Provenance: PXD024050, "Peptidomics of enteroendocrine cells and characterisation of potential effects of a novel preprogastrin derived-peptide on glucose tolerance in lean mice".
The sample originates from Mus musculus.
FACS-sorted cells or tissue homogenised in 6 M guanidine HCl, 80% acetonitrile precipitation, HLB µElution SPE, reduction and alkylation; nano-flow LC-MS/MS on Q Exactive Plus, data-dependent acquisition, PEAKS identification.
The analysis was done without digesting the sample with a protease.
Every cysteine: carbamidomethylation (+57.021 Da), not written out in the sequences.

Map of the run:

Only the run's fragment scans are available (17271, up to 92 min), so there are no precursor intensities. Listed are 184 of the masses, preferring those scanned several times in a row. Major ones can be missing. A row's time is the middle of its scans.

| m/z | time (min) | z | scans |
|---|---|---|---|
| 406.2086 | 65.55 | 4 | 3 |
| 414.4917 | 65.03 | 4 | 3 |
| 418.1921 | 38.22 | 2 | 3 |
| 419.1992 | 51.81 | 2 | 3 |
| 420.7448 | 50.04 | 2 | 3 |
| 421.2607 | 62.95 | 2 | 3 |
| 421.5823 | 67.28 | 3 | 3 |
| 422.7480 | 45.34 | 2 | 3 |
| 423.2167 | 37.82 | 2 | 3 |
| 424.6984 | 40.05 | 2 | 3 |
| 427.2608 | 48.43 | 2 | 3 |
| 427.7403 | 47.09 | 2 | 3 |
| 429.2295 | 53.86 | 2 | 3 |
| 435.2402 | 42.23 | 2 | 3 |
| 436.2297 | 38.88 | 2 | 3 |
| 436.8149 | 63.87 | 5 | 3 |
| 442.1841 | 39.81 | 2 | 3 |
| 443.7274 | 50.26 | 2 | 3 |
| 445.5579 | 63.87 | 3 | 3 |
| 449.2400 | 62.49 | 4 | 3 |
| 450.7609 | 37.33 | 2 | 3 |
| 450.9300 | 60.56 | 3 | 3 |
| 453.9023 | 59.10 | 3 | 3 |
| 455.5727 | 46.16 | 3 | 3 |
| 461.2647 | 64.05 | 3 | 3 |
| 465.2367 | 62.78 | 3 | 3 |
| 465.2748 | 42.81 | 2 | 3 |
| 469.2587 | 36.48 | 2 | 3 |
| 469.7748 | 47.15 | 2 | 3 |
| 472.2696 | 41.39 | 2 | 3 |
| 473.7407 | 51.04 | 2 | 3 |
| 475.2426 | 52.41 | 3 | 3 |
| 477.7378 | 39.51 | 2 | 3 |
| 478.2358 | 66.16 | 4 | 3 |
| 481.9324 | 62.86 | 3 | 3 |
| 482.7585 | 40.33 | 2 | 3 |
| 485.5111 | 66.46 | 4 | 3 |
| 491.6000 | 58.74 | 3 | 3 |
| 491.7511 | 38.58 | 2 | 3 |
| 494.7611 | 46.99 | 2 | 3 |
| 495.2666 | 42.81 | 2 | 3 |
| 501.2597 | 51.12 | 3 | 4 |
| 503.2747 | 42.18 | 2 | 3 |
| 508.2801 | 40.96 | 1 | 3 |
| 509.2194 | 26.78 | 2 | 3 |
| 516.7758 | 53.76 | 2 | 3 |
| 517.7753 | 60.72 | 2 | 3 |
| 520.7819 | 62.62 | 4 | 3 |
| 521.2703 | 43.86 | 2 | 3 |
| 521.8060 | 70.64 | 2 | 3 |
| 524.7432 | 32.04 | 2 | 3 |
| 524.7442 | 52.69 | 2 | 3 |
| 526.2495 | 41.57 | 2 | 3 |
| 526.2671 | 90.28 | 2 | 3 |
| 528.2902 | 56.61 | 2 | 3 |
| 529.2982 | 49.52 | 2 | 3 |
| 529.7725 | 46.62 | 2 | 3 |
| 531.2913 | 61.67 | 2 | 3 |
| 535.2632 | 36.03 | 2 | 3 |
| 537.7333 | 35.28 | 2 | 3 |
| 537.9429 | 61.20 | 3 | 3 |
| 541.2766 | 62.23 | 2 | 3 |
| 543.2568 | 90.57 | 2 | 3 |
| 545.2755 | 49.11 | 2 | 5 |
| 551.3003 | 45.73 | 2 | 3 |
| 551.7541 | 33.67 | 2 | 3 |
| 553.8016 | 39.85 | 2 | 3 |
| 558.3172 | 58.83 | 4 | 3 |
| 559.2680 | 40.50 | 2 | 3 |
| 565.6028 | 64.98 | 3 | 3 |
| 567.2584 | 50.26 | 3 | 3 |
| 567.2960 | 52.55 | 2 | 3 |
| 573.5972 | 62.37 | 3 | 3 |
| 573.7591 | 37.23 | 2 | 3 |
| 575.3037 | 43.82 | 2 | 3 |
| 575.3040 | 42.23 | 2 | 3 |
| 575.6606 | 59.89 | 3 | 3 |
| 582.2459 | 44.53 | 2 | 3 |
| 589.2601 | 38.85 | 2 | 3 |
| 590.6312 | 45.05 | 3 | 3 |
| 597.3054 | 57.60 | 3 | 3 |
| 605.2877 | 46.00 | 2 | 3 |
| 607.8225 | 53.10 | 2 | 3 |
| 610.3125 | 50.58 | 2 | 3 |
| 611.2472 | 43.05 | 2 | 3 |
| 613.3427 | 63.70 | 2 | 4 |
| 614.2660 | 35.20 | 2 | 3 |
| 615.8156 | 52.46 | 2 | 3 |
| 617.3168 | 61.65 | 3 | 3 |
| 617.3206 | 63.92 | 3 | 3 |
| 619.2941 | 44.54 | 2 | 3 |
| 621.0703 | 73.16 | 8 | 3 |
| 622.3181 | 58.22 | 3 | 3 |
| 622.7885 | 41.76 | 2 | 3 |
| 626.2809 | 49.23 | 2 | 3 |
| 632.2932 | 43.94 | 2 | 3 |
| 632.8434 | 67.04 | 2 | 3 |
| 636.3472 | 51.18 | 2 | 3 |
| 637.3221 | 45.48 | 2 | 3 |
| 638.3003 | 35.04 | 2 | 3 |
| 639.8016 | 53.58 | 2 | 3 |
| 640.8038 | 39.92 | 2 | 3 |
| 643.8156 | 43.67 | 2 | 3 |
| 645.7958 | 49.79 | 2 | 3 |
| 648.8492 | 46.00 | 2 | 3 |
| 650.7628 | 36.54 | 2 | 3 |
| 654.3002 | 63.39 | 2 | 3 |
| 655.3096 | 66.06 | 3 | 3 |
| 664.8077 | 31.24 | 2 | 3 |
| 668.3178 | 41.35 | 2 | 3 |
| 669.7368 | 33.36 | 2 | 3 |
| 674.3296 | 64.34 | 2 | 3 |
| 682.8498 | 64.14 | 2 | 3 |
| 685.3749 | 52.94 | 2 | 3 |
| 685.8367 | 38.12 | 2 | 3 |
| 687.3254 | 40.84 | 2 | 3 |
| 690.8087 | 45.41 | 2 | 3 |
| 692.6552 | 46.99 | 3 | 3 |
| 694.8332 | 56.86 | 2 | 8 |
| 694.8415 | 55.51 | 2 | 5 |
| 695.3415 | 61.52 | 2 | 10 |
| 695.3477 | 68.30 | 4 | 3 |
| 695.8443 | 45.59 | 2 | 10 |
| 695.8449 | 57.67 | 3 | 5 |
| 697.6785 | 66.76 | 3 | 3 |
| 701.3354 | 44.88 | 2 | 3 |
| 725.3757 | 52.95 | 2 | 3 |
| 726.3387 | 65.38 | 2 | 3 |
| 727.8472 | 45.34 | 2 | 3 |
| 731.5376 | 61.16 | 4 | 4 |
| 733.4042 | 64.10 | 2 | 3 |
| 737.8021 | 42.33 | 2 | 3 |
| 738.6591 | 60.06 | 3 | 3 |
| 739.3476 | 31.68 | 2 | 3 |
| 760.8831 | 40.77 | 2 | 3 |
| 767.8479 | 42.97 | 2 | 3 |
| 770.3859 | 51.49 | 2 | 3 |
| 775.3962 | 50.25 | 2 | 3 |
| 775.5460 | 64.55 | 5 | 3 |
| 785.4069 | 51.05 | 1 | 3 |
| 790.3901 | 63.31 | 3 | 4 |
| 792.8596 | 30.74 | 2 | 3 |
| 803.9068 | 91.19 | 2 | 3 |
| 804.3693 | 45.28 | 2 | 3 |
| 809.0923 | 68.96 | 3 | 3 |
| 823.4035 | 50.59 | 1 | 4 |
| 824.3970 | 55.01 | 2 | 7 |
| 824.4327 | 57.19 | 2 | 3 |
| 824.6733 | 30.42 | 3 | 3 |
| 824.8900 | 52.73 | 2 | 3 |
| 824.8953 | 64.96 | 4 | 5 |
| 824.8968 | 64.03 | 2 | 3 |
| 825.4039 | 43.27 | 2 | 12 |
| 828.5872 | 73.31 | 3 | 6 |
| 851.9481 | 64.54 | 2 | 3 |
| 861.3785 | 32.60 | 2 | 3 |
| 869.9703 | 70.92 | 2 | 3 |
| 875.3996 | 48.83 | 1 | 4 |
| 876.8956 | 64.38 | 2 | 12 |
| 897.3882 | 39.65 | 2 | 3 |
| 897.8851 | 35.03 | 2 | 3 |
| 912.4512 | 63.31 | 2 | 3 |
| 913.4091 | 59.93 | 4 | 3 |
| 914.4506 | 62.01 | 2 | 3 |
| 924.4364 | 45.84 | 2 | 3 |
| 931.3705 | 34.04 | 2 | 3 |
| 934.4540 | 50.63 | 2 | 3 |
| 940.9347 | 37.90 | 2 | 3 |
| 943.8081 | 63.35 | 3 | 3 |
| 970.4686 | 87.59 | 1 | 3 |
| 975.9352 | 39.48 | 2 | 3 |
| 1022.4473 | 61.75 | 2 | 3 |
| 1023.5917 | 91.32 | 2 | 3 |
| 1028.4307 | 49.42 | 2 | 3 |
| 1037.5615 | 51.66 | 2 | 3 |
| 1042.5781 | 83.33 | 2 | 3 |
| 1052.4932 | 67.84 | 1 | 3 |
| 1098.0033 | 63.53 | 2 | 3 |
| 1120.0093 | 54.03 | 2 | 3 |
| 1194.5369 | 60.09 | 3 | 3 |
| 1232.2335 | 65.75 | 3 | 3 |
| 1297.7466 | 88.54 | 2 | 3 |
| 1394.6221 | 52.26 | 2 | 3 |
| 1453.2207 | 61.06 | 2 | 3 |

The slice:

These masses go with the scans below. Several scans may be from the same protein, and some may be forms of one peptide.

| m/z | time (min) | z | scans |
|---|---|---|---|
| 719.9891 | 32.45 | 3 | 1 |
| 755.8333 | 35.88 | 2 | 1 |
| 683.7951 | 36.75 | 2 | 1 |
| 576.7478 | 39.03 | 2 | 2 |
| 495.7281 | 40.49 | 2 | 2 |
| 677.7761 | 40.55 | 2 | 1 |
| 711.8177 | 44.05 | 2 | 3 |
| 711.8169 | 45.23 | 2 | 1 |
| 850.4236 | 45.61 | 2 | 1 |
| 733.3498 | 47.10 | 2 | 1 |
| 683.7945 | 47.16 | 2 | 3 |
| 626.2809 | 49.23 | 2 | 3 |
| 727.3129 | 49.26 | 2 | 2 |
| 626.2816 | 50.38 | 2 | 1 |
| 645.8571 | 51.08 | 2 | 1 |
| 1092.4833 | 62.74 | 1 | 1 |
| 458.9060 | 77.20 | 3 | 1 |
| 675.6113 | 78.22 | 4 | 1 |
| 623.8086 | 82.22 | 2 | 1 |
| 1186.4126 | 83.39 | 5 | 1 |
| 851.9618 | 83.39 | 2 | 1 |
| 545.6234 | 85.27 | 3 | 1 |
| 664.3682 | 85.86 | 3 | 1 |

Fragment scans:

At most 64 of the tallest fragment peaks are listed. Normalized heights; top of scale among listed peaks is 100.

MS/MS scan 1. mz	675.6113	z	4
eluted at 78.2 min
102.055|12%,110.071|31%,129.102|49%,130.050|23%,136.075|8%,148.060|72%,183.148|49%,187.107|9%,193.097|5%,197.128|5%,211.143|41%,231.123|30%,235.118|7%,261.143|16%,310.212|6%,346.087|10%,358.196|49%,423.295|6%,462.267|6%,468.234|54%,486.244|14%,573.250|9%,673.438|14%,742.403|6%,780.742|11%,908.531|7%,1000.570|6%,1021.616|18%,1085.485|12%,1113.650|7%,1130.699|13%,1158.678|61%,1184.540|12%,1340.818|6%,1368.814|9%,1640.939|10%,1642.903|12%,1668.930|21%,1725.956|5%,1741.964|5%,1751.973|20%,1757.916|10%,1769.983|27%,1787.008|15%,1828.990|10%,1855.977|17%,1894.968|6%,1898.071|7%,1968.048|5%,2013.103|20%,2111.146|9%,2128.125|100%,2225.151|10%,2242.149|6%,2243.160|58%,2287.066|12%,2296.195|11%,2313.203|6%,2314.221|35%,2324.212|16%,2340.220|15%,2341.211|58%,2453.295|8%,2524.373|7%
Identified fragments: 148.060: y1, 261.143: y2, 358.196: y3, 486.244: b4, 908.531: b8, 1021.616: b9, 1158.678: b10, 1368.814: b12, 1668.930: b15, 1769.983: b16, 1898.071: b17, 2013.103: b18, 2128.125: b19, 2243.160: b20, 130.050: y1-H2O, 468.234: b4-H2O, 1751.973: b16-H2O, 2225.151: b20-H2O, 2324.212: b21-H2O, 193.097: a2, 1340.818: a12, 1640.939: a15, 183.148: int. PL-CO, 197.128: int. PV, 211.143: int. PL, 235.118: int. HP, 310.212: int. PVL, 346.087: int. DDD, 423.295: int. PVLL, 673.438: int. PVLLLH, 102.055: imm(E), 110.071: imm(H), 136.075: imm(Y)
Call: GYKHPVLLLHPLGGWTKDDDVPLE (very high, 99%)

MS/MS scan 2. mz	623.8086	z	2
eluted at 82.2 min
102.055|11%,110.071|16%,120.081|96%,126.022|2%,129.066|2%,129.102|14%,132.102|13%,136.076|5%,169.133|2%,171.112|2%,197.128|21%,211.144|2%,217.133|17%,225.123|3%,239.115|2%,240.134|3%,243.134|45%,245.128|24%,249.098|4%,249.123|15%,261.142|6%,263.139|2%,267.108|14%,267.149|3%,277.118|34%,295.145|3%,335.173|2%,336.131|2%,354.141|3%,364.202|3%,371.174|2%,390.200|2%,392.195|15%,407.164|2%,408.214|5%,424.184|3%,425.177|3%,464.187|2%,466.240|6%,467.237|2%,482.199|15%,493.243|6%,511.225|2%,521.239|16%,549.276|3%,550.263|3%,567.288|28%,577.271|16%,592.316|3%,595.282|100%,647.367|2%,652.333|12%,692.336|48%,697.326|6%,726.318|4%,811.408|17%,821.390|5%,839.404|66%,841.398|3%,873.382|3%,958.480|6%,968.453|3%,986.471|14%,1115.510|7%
Identified fragments: 132.102: y1, 261.142: y2, 408.214: y3, 652.333: y5, 267.108: b2, 354.141: b3, 425.177: b4, 482.199: b5, 595.282: b6, 692.336: b7, 839.404: b8, 986.471: b9, 1115.510: b10, 243.134: y2-H2O, 390.200: y3-H2O, 249.098: b2-H2O, 336.131: b3-H2O, 407.164: b4-H2O, 464.187: b5-H2O, 577.271: b6-H2O, 821.390: b8-H2O, 968.453: b9-H2O, 239.115: a2, 567.288: a6, 811.408: a8, 958.480: a9, 129.066: int. AG, 171.112: int. GL, 211.144: int. LP, 217.133: int. PF-CO, 245.128: int. PF, 249.123: int. FE-CO, 267.149: int. FF-CO, 277.118: int. FE, 295.145: int. FF, 392.195: int. PFF, 424.184: int. FFE, 521.239: int. PFFE, 102.055: imm(E), 110.071: imm(H), 120.081: imm(F)
Call: HESAGLPFFEI (very high, 99%)

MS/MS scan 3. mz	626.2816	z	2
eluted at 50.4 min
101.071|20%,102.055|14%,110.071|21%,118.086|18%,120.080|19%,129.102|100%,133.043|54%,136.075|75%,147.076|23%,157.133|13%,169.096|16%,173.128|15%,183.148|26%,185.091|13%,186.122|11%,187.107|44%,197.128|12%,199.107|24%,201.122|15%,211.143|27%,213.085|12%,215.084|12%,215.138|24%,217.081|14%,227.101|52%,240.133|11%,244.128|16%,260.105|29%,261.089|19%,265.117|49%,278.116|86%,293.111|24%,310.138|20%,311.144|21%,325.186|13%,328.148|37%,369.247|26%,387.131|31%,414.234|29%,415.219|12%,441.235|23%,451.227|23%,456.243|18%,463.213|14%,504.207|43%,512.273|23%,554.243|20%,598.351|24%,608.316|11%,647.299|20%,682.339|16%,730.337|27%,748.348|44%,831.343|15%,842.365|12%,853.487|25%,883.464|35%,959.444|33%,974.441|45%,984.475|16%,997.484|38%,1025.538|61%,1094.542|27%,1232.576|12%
Identified fragments: 118.086: y1, 278.116: y2, 504.207: y4, 831.343: y7, 959.444: y8, 293.111: b2, 647.299: b5, 748.348: b6, 974.441: b8, 260.105: y2-H2O, 730.337: b6-H2O, 265.117: a2, 310.138: int. PET-H2O, 328.148: int. PET, 387.131: int. PEC, 456.243: int. KPET, 554.243: int. PETPE, 102.055: imm(E), 133.043: imm(C(cam)), 136.075: imm(Y)
Call: YEKPETPECV (very high, 99%)

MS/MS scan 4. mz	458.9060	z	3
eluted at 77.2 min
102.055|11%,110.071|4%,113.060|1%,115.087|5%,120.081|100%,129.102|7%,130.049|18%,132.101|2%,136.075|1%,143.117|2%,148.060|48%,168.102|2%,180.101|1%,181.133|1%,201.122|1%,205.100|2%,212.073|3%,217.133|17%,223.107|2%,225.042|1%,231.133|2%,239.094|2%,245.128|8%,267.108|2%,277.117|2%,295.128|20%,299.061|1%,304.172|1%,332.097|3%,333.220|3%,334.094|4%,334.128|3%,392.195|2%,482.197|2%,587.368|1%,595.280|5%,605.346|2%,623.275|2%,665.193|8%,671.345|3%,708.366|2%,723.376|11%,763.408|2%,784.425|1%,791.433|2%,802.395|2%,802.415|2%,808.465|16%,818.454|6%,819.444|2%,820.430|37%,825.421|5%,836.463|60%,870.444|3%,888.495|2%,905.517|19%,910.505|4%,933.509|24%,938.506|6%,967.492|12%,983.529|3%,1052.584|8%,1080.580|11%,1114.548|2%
Identified fragments: 148.060: y1, 295.128: y2, 723.376: b7, 836.463: b8, 933.509: b9, 1080.580: b10, 130.049: y1-H2O, 277.117: y2-H2O, 818.454: b8-H2O, 808.465: a8, 905.517: a9, 1052.584: a10, 217.133: int. PF-CO, 245.128: int. PF, 267.108: int. HE, 392.195: int. PFF, 102.055: imm(E), 110.071: imm(H), 120.081: imm(F)
Call: KIHESAGLPFFE (high, 90%)

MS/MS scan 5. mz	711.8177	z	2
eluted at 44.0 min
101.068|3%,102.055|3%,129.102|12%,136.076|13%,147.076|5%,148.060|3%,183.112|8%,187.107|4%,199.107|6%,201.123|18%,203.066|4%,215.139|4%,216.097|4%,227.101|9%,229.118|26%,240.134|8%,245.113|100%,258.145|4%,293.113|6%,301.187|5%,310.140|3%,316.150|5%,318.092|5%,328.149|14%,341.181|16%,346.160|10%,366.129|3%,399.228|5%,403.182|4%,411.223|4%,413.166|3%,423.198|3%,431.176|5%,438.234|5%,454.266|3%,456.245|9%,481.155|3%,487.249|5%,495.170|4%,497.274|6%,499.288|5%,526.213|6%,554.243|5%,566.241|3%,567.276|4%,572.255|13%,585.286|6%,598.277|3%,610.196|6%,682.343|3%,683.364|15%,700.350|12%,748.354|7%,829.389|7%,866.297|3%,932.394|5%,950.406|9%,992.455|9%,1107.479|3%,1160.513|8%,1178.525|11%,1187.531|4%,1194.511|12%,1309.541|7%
Identified fragments: 148.060: y1, 245.113: y2, 346.160: y3, 572.255: y5, 700.350: y6, 829.389: y7, 992.455: y8, 1107.479: y9, 554.243: y9++, 1194.511: y10, 1309.541: y11, 229.118: b2, 316.150: b3, 431.176: b4, 1178.525: b10, 227.101: y2-H2O, 328.149: y3-H2O, 682.343: y6-H2O, 413.166: b4-H2O, 1160.513: b10-H2O, 201.123: a2, 403.182: a4, 199.107: int. TP, 203.066: int. DS, 240.134: int. EK-H2O, 258.145: int. EK, 293.113: int. YE, 318.092: int. DSD, 366.129: int. SDY, 456.245: int. KPET, 481.155: int. DSDY, 495.170: int. SDYE, 102.055: imm(E), 136.076: imm(Y)
Call: IDSDYEKPETPE (very high, 99%)

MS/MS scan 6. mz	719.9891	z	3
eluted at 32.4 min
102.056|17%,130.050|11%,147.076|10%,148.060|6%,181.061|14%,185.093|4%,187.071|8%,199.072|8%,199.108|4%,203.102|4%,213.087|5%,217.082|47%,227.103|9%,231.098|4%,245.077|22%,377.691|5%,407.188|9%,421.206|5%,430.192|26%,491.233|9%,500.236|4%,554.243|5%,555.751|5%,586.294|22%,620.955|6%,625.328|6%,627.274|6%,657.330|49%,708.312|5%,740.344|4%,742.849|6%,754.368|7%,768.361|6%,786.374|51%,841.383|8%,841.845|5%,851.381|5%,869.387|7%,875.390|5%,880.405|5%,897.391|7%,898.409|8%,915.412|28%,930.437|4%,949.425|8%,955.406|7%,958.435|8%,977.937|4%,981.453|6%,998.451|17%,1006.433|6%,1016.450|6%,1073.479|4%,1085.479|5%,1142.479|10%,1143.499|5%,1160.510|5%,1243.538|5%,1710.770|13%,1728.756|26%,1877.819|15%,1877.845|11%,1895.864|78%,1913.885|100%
Identified fragments: 147.076: y1, 430.192: y4, 586.294: y5, 657.330: y6, 786.374: y7, 915.412: y8, 1016.450: y9, 1073.479: y10, 1160.510: y11, 1913.885: y17, 245.077: b2, 627.274: b5, 740.344: b6, 869.387: b7, 998.451: b8, 1085.479: b9, 1142.479: b10, 1243.538: b11, 1728.756: b15, 977.937: b17++, 1006.433: b18++, 130.050: y1-NH3, 187.071: y2-NH3, 768.361: y7-H2O, 897.391: y8-H2O, 1143.499: y11-NH3, 1895.864: y17-H2O, 851.381: b7-H2O, 1710.770: b15-H2O, 217.082: a2, 199.108: int. EP-CO, 203.102: int. TE-CO, 213.087: int. TE-H2O, 227.103: int. EP, 231.098: int. TE, 625.328: int. PERIE, 754.368: int. PERIEE, 102.056: imm(E)
Call: DEPERIEESGTEEARPEGQ (very high, 99%)

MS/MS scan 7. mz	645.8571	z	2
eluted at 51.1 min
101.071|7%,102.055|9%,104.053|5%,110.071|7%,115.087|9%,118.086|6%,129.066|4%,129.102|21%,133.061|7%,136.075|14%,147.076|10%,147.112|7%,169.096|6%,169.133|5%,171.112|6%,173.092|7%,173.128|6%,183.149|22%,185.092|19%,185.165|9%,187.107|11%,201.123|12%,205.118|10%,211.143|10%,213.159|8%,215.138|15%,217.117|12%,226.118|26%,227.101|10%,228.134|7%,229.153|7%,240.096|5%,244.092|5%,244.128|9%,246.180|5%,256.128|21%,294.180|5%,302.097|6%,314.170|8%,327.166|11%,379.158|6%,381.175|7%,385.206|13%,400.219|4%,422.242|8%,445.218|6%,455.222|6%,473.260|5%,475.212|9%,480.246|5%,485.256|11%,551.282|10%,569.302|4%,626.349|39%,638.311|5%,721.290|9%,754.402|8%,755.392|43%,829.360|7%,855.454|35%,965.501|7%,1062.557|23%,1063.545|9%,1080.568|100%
Identified fragments: 147.112: y1, 246.180: y2, 626.349: y6, 754.402: y8, 855.454: y9, 1080.568: y11, 211.143: b2, 129.102: y1-H2O, 229.153: y2-NH3, 965.501: y10-H2O, 1062.557: y11-H2O, 1063.545: y11-NH3, 183.149: a2, 226.118: int. GAP, 327.166: int. PQT, 381.175: int. PGPE, 455.222: int. PQTGA, 480.246: int. PGPEV, 101.071: imm(Q), 102.055: imm(E)
Call: PLPQTGAPGPEVK (very high, 99%)

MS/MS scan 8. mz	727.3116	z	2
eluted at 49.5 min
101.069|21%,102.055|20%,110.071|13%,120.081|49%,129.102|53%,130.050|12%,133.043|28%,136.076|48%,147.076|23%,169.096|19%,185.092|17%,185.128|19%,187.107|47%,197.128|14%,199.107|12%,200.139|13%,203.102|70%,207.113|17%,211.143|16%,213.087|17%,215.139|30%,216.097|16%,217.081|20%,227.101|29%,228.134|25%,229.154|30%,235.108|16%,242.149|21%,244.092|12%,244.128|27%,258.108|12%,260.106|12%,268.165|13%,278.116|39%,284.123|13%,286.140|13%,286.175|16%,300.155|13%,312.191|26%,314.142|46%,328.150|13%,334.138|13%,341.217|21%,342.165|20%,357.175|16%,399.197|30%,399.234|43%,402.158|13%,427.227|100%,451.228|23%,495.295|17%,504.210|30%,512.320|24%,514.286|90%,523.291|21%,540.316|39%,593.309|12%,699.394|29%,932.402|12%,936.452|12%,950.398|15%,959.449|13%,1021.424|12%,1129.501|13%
Against scan 3, this peptide measures about 202.06 Da heavier. Shared peaks include that scan's y2, y4 and y8. Shifted by that mass: that scan's b6 to 950.398 (b8 here).
Identified fragments: 278.116: y2, 504.210: y4, 959.449: y8, 950.398: b8, 260.106: y2-H2O, 932.402: b8-H2O, 102.055: imm(E), 133.043: imm(C(cam)), 136.076: imm(Y)
Call: SDYEKPETPECV (high, 90%)

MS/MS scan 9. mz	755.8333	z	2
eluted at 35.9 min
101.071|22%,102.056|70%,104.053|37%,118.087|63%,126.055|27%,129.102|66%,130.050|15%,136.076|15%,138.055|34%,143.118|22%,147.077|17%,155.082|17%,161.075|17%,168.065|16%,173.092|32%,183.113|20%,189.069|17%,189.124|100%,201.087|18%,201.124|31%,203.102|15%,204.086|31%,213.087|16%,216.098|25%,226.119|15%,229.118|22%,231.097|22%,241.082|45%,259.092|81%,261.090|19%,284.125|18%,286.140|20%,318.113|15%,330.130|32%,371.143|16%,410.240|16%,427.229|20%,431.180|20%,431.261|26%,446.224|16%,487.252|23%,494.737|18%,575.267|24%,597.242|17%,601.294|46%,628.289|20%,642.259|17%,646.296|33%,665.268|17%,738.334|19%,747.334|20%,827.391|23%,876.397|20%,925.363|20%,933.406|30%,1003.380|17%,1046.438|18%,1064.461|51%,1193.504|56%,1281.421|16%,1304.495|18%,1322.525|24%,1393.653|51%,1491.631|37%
Identified fragments: 118.087: y1, 189.124: y2, 446.224: b4, 575.267: b5, 646.296: b6, 876.397: b8, 933.406: b9, 1064.461: b10, 1193.504: b11, 597.242: b11++, 1322.525: b12, 628.289: b6-H2O, 1046.438: b10-H2O, 747.334: parent-NH3++, 318.113: int. EGM, 330.130: int. EEA, 431.180: int. TEEA, 102.056: imm(E), 104.053: imm(M)
Call: SKTEEATEGMEEAV (very high, 99%)

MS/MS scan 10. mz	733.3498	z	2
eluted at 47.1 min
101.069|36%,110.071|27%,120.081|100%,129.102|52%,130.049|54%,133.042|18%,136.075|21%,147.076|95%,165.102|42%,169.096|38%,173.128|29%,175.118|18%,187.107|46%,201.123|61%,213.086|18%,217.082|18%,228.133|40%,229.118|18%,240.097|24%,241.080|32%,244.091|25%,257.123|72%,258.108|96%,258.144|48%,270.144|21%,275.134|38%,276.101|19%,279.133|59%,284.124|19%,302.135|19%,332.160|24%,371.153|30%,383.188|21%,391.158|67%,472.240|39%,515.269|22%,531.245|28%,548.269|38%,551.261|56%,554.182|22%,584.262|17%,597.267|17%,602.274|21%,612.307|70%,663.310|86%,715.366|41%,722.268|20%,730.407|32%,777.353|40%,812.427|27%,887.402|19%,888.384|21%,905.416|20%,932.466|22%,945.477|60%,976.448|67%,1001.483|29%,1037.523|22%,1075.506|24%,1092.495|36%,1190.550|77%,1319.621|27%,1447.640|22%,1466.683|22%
Identified fragments: 147.076: y1, 275.134: y2, 730.407: b7, 932.466: b9, 1092.495: b10, 1319.621: b12, 130.049: y1-NH3, 257.123: y2-H2O, 258.108: y2-NH3, 133.042: imm(C(cam))
Call: KTNLSSVSDCVQQ (high, 90%)

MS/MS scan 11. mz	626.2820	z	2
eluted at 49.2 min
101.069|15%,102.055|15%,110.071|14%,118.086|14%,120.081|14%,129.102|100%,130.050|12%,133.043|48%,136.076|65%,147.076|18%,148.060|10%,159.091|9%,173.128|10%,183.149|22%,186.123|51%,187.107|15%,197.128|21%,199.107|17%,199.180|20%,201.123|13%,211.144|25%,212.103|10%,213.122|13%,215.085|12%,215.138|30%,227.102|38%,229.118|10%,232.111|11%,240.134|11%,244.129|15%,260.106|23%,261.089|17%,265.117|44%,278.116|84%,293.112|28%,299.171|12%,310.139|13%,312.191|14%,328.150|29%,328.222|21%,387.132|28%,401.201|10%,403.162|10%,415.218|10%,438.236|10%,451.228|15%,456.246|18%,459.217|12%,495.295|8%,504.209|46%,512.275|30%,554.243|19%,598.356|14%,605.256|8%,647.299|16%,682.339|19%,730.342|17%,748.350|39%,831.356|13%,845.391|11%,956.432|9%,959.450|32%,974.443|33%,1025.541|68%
The same precursor as scan 3. Recurring here: scan 3's b5, b6, b8, y1, y2, y4, y7 and y8.
Identified fragments: 118.086: y1, 278.116: y2, 504.209: y4, 605.256: y5, 831.356: y7, 959.450: y8, 293.112: b2, 647.299: b5, 748.350: b6, 845.391: b7, 974.443: b8, 260.106: y2-H2O, 730.342: b6-H2O, 956.432: b8-H2O, 265.117: a2, 310.139: int. PET-H2O, 328.150: int. PET, 387.132: int. PEC, 456.246: int. KPET, 554.243: int. PETPE, 102.055: imm(E), 133.043: imm(C(cam)), 136.076: imm(Y)
Call: YEKPETPECV (very high, 99%)

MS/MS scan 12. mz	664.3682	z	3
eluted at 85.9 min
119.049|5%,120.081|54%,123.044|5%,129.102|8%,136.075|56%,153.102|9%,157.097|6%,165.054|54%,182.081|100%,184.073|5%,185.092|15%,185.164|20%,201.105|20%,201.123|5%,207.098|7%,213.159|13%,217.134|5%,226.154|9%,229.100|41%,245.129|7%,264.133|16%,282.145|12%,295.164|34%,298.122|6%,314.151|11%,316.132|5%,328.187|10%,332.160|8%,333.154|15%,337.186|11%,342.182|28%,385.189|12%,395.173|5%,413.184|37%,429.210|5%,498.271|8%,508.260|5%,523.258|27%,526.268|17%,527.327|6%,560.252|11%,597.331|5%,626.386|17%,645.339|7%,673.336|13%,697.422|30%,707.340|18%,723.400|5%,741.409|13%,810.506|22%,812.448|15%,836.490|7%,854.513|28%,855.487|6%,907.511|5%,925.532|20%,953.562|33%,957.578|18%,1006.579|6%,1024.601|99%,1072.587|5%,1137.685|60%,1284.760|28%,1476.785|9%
Identified fragments: 182.081: y1, 295.164: y2, 523.258: y4, 707.340: y6, 213.159: b2, 328.187: b3, 741.409: b7, 953.562: b9, 1024.601: b10, 1137.685: b11, 1284.760: b12, 723.400: b7-H2O, 836.490: b8-H2O, 185.164: a2, 157.097: int. PS-CO, 185.092: int. PS, 201.105: int. PM-CO, 217.134: int. FP-CO, 226.154: int. PK, 229.100: int. PM, 245.129: int. FP, 264.133: int. PSP-H2O, 282.145: int. PSP, 298.122: int. SPM-H2O, 314.151: int. FPS-H2O, 316.132: int. SPM, 332.160: int. FPS, 342.182: int. PML, 413.184: int. PSPM, 429.210: int. FPSP, 526.268: int. PSPML, 626.386: int. PKSTIV, 120.081: imm(F), 136.075: imm(Y)
Call: VLDPKSTIVAIFPSPMLY (very high, 99%)

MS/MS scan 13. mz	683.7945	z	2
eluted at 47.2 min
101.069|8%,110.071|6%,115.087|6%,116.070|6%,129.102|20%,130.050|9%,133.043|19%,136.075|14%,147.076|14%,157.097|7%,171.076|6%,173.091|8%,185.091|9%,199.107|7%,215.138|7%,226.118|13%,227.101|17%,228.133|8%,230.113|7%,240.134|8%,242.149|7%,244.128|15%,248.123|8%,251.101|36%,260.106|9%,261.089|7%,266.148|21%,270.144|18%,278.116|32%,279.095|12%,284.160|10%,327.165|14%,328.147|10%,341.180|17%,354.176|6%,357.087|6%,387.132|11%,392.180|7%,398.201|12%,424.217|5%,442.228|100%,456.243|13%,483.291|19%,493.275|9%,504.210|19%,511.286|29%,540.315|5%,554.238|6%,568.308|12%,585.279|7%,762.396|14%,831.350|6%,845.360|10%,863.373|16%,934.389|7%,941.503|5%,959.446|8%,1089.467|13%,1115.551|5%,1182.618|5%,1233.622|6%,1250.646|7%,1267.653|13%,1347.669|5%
Against scan 8, the neutral mass is about 87.03 Da lighter. Shared peaks include scan 8's y2, y4 and y8. Shifted by that mass: that scan's b8 to 863.373 (b7 here).
Identified fragments: 278.116: y2, 504.210: y4, 831.350: y7, 959.446: y8, 279.095: b2, 863.373: b7, 1089.467: b9, 260.106: y2-H2O, 845.360: b7-H2O, 251.101: a2, 328.147: int. PET, 387.132: int. PEC, 456.243: int. KPET, 554.238: int. PETPE, 133.043: imm(C(cam)), 136.075: imm(Y)
Call: DYEKPETPECV (very high, 99%)

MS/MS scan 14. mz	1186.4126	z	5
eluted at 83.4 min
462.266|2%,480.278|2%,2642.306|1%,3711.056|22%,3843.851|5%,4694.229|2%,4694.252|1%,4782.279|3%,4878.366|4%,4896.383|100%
Identified fragments: no assignments
Call: not identified

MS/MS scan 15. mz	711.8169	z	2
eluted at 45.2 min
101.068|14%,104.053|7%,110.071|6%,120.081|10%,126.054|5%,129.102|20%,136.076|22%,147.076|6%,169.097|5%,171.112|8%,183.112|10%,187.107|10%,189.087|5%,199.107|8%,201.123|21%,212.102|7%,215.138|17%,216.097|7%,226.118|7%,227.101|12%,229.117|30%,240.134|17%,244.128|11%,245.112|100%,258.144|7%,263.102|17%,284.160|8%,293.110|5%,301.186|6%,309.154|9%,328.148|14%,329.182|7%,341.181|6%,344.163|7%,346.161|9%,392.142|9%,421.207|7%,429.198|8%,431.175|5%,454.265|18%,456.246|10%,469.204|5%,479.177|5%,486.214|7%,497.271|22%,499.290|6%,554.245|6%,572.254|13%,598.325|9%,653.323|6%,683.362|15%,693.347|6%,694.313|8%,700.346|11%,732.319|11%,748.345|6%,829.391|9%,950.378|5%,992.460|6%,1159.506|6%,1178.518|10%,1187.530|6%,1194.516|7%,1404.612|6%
Same precursor as scan 5. The peaks in common include that scan's y2, y3, y5, y6, y7, y8, y9++ and y10.
Identified fragments: 245.112: y2, 346.161: y3, 572.254: y5, 700.346: y6, 829.391: y7, 992.460: y8, 554.245: y9++, 1194.516: y10, 229.117: b2, 431.175: b4, 1178.518: b10, 227.101: y2-H2O, 328.148: y3-H2O, 201.123: a2, 421.207: int. YEK, 456.246: int. KPET, 136.076: imm(Y)
Call: IDSDYEKPETPE (very high, 99%)

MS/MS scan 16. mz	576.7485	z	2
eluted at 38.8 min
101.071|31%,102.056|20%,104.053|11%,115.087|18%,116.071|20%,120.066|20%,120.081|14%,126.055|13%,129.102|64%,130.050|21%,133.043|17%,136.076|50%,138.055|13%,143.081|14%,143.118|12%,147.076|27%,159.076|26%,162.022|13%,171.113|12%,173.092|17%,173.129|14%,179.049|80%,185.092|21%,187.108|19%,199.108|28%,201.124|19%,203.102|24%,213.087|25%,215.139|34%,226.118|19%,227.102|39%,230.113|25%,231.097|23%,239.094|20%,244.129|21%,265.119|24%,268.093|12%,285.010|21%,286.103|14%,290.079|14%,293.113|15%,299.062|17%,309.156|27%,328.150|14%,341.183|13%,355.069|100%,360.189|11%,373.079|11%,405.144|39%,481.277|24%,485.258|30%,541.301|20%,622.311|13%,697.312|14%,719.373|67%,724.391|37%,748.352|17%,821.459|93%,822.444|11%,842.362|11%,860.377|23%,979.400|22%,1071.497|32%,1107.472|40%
Compared with scan 3, the neutral mass is about 99.07 Da lighter. The peaks in common include that scan's b2 and b6. Shifted by that mass: scan 3's y2 to 179.049 (y1 here), y4 to 405.144 (y3 here), y8 to 860.377 (y7 here).
Identified fragments: 179.049: y1, 405.144: y3, 860.377: y7, 293.113: b2, 748.352: b6, 290.079: y2-H2O, 265.119: a2, 102.056: imm(E), 133.043: imm(C(cam)), 136.076: imm(Y)
Call: YEKPETPEC (high, 85%)

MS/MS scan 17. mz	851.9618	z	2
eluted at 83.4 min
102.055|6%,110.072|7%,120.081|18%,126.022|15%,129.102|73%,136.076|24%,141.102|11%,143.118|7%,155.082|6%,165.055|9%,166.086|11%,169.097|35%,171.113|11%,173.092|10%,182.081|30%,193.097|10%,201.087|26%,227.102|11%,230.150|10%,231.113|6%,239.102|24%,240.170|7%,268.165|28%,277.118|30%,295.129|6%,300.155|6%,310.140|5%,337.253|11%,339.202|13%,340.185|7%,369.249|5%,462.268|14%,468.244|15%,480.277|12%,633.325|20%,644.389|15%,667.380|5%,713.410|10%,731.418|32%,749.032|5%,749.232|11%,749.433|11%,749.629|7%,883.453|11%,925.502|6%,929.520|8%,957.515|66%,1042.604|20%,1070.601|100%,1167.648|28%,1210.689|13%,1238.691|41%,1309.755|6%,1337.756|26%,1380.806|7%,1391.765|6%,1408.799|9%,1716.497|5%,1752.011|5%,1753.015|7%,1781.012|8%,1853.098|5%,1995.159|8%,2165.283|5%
Identified fragments: 166.086: y1, 295.129: y2, 633.325: y6, 644.389: b5, 731.418: b6, 957.515: b8, 1070.601: b9, 1167.648: b10, 1238.691: b11, 1337.756: b12, 1408.799: b13, 277.118: y2-H2O, 713.410: b6-H2O, 1391.765: b13-NH3, 929.520: a8, 1042.604: a9, 1210.689: a11, 1309.755: a12, 1380.806: a13, 141.102: int. PA-CO, 143.118: int. AV-CO, 169.097: int. PA, 171.113: int. AV, 173.092: int. AE-CO, 201.087: int. AE, 227.102: int. PE, 268.165: int. PAV, 300.155: int. VAE, 339.202: int. PAVA, 340.185: int. PEL, 468.244: int. PAVAE, 102.055: imm(E), 120.081: imm(F)
Call: RLNFLSPELPAVAEF (very high, 99%)

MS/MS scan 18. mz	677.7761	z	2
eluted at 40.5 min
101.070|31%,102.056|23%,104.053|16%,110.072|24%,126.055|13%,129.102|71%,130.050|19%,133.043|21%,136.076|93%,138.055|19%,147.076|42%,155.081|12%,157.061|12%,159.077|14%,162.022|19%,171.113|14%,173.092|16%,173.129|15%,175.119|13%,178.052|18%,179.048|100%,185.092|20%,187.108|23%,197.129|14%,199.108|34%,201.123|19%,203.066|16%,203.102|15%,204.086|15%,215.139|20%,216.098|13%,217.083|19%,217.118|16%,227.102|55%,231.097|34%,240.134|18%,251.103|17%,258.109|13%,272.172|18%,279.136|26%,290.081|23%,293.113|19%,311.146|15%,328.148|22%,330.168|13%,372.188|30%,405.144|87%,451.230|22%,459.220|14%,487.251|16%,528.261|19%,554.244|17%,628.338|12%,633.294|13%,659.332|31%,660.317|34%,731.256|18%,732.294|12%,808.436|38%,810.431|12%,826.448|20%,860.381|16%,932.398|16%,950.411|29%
Relative to scan 8, this peptide measures about 99.07 Da lighter. The peaks in common include scan 8's b8. Moved by the same mass: scan 8's y2 to 179.048 (y1 here), y4 to 405.144 (y3 here), y8 to 860.381 (y7 here).
Identified fragments: 179.048: y1, 405.144: y3, 732.294: y6, 860.381: y7, 203.066: b2, 950.411: b8, 290.081: y2-H2O, 932.398: b8-H2O, 328.148: int. PET, 554.244: int. PETPE, 102.056: imm(E), 133.043: imm(C(cam)), 136.076: imm(Y)
Call: SDYEKPETPEC (very high, 99%)

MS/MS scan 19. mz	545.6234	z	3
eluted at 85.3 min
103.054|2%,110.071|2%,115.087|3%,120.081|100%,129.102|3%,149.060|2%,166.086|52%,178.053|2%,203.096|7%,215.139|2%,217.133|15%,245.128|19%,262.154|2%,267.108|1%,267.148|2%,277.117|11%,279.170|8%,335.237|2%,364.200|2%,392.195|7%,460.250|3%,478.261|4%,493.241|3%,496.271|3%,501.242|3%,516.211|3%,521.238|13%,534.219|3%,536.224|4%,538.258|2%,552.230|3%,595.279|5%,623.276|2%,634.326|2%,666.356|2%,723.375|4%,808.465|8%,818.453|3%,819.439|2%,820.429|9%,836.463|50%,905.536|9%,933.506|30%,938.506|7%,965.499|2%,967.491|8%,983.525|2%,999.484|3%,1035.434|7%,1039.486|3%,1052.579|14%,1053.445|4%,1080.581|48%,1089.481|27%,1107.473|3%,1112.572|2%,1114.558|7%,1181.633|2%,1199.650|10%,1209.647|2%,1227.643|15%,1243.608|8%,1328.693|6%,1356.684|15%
Against scan 4, this peptide measures about 260.15 Da heavier. Recurring here: scan 4's b7, b8, b9 and b10.
Identified fragments: 166.086: y1, 279.170: y2, 666.356: b6, 723.375: b7, 836.463: b8, 933.506: b9, 1080.581: b10, 1227.643: b11, 1356.684: b12, 818.453: b8-H2O, 819.439: b8-NH3, 1209.647: b11-H2O, 808.465: a8, 1052.579: a10, 1199.650: a11, 1328.693: a12, 217.133: int. PF-CO, 245.128: int. PF, 267.108: int. HE, 277.117: int. FE, 392.195: int. PFF, 521.238: int. PFFE, 634.326: int. PFFEI, 110.071: imm(H), 120.081: imm(F)
Call: KIHESAGLPFFEIF (very high, 99%)

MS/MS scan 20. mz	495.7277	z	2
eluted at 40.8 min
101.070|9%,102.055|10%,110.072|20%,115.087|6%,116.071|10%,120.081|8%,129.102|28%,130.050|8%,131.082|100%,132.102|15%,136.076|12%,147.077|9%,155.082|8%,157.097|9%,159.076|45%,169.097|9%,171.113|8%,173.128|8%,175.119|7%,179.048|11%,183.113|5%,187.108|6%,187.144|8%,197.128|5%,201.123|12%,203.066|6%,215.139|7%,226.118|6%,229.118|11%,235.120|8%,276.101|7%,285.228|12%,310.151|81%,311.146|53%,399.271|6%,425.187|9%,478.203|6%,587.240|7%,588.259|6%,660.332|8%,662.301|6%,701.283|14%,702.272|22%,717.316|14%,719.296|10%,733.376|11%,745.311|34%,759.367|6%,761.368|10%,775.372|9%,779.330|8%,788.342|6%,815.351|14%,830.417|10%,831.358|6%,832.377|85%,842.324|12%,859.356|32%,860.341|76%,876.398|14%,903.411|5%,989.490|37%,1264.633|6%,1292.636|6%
Identified fragments: 132.102: y1, 660.332: y5, 832.377: y7, 903.411: y8, 159.076: b2, 745.311: b7, 859.356: b8, 229.118: y2-NH3, 815.351: y7-NH3, 842.324: b8-NH3, 131.082: a2, 717.316: a7, 831.358: a8, 102.055: imm(E)
Call: SAGDREENI (very high, 99%)

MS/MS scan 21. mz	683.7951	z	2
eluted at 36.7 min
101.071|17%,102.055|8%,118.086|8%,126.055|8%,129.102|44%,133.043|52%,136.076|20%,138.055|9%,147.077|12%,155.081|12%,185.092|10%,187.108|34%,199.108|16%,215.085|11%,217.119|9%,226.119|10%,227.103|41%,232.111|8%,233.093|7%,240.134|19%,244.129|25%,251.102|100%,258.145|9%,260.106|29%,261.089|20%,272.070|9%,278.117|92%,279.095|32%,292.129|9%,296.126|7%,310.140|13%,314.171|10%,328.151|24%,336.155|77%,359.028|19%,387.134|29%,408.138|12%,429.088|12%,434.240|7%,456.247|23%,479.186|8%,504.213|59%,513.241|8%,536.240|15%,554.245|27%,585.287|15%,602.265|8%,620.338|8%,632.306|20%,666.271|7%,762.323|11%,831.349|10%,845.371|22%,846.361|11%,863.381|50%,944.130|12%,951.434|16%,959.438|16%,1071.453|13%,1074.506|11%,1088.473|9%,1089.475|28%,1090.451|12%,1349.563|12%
The same precursor as scan 13, but 10 min earlier. Shared peaks include scan 13's b2, b7, b9, y2, y4, y7 and y8.
Identified fragments: 118.086: y1, 278.117: y2, 504.213: y4, 831.349: y7, 959.438: y8, 1088.473: y9, 279.095: b2, 408.138: b3, 536.240: b4, 762.323: b6, 863.381: b7, 1089.475: b9, 260.106: y2-H2O, 261.089: b2-H2O, 845.371: b7-H2O, 846.361: b7-NH3, 1071.453: b9-H2O, 251.102: a2, 310.140: int. PET-H2O, 328.151: int. PET, 387.134: int. PEC, 456.247: int. KPET, 554.245: int. PETPE, 102.055: imm(E), 133.043: imm(C(cam)), 136.076: imm(Y)
Call: DYEKPETPECV (very high, 99%)

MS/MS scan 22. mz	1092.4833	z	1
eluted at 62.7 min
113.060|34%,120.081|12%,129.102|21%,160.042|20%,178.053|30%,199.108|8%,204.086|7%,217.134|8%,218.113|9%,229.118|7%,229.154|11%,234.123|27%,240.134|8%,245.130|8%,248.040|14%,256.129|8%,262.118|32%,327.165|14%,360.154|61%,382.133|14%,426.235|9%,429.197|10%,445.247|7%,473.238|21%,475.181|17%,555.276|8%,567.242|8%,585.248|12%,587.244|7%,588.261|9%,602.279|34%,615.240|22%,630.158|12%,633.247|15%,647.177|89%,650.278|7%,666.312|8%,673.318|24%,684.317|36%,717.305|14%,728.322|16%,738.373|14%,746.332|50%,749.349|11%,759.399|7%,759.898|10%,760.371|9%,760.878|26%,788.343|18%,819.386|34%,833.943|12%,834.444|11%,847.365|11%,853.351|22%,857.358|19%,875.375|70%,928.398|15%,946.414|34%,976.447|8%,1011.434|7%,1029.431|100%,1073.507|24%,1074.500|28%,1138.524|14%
Identified fragments: 218.113: y2, 819.386: y7, 633.247: b6, 746.332: b7, 875.375: b8, 946.414: b9, 615.240: b6-H2O, 728.322: b7-H2O, 857.358: b8-H2O, 928.398: b9-H2O, 360.154: int. DPF, 429.197: int. DLEA, 473.238: int. PFDL, 475.181: int. DPFD, 602.279: int. PFDLE, 673.318: int. PFDLEA, 120.081: imm(F)
Call: SADPFDLEAQ (high, 95%)

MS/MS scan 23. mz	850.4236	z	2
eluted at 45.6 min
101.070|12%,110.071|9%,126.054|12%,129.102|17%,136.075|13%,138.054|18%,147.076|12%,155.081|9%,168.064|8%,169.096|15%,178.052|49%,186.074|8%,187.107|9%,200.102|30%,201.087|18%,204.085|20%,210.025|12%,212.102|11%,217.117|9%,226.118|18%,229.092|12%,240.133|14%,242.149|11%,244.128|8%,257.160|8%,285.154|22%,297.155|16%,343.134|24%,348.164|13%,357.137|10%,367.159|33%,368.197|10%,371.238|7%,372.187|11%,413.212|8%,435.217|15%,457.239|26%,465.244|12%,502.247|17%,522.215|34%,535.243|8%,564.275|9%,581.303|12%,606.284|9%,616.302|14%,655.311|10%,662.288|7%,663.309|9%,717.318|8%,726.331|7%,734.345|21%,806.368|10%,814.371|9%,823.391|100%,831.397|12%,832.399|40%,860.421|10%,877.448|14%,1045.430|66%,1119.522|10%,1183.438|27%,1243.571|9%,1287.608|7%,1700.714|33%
Identified fragments: 457.239: y5, 726.331: y8, 823.391: y9, 285.154: b3, 413.212: b4, 581.303: b6, 877.448: b9, 200.102: y2-H2O, 201.087: y2-NH3, 806.368: y9-NH3, 564.275: b6-NH3, 860.421: b9-NH3, 257.160: a3, 240.133: int. APA, 297.155: int. QPA, 367.159: int. PPGD, 465.244: int. PAPAQ, 101.070: imm(Q)
Call: GNLQPAPAQPPGDPAAQA (high, 90%)

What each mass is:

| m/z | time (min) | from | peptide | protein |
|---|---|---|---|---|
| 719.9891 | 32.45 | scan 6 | DEPERIEESGTEEARPEGQ | Smarcc2 |
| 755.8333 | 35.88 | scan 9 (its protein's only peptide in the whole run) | SKTEEATEGMEEAV | Ddx21 (rests on one peptide) |
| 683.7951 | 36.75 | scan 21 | DYEKPETPECV | Papss2 |
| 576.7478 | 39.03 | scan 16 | YEKPETPEC | Papss2 |
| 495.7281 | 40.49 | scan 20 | SAGDREENI | Papss2 |
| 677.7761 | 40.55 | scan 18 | SDYEKPETPEC | Papss2 |
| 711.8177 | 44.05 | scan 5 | IDSDYEKPETPE | Papss2 |
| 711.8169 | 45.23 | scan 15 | IDSDYEKPETPE | Papss2 |
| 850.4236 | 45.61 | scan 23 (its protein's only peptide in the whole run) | GNLQPAPAQPPGDPAAQA | Ubfd1 (rests on one peptide) |
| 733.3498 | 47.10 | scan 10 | KTNLSSVSDCVQQ | Papss2 |
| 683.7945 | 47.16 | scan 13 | DYEKPETPECV | Papss2 |
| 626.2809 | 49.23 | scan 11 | YEKPETPECV | Papss2 |
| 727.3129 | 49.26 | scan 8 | SDYEKPETPECV | Papss2 |
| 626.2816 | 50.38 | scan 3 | YEKPETPECV | Papss2 |
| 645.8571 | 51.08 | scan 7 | PLPQTGAPGPEVK | Exoc3l4 |
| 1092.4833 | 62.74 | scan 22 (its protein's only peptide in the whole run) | SADPFDLEAQ | Ddi2 (rests on one peptide) |
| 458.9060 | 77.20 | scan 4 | KIHESAGLPFFE | Papss2 |
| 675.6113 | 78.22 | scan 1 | GYKHPVLLLHPLGGWTKDDDVPLE | Papss2 |
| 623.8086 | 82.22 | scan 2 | HESAGLPFFEI | Papss2 |
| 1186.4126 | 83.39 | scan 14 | unknown | - |
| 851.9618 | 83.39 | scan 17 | RLNFLSPELPAVAEF | Hadhb |
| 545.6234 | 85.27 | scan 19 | KIHESAGLPFFEIF | Papss2 |
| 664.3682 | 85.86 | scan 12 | VLDPKSTIVAIFPSPMLY | Papss2 |

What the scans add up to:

- Scans 1, 2, 3, 4, 5, 8, 10, 11, 12, 13, 15, 16, 18, 19, 20 and 21: 13 peptides of Bifunctional 3'-phosphoadenosine 5'-phosphosulfate synthase 2 (Papss2, O88428). These scans cover residues 93-101, 135-148, 179-192, 194-206, 439-462 and 476-493 of its 621 residues.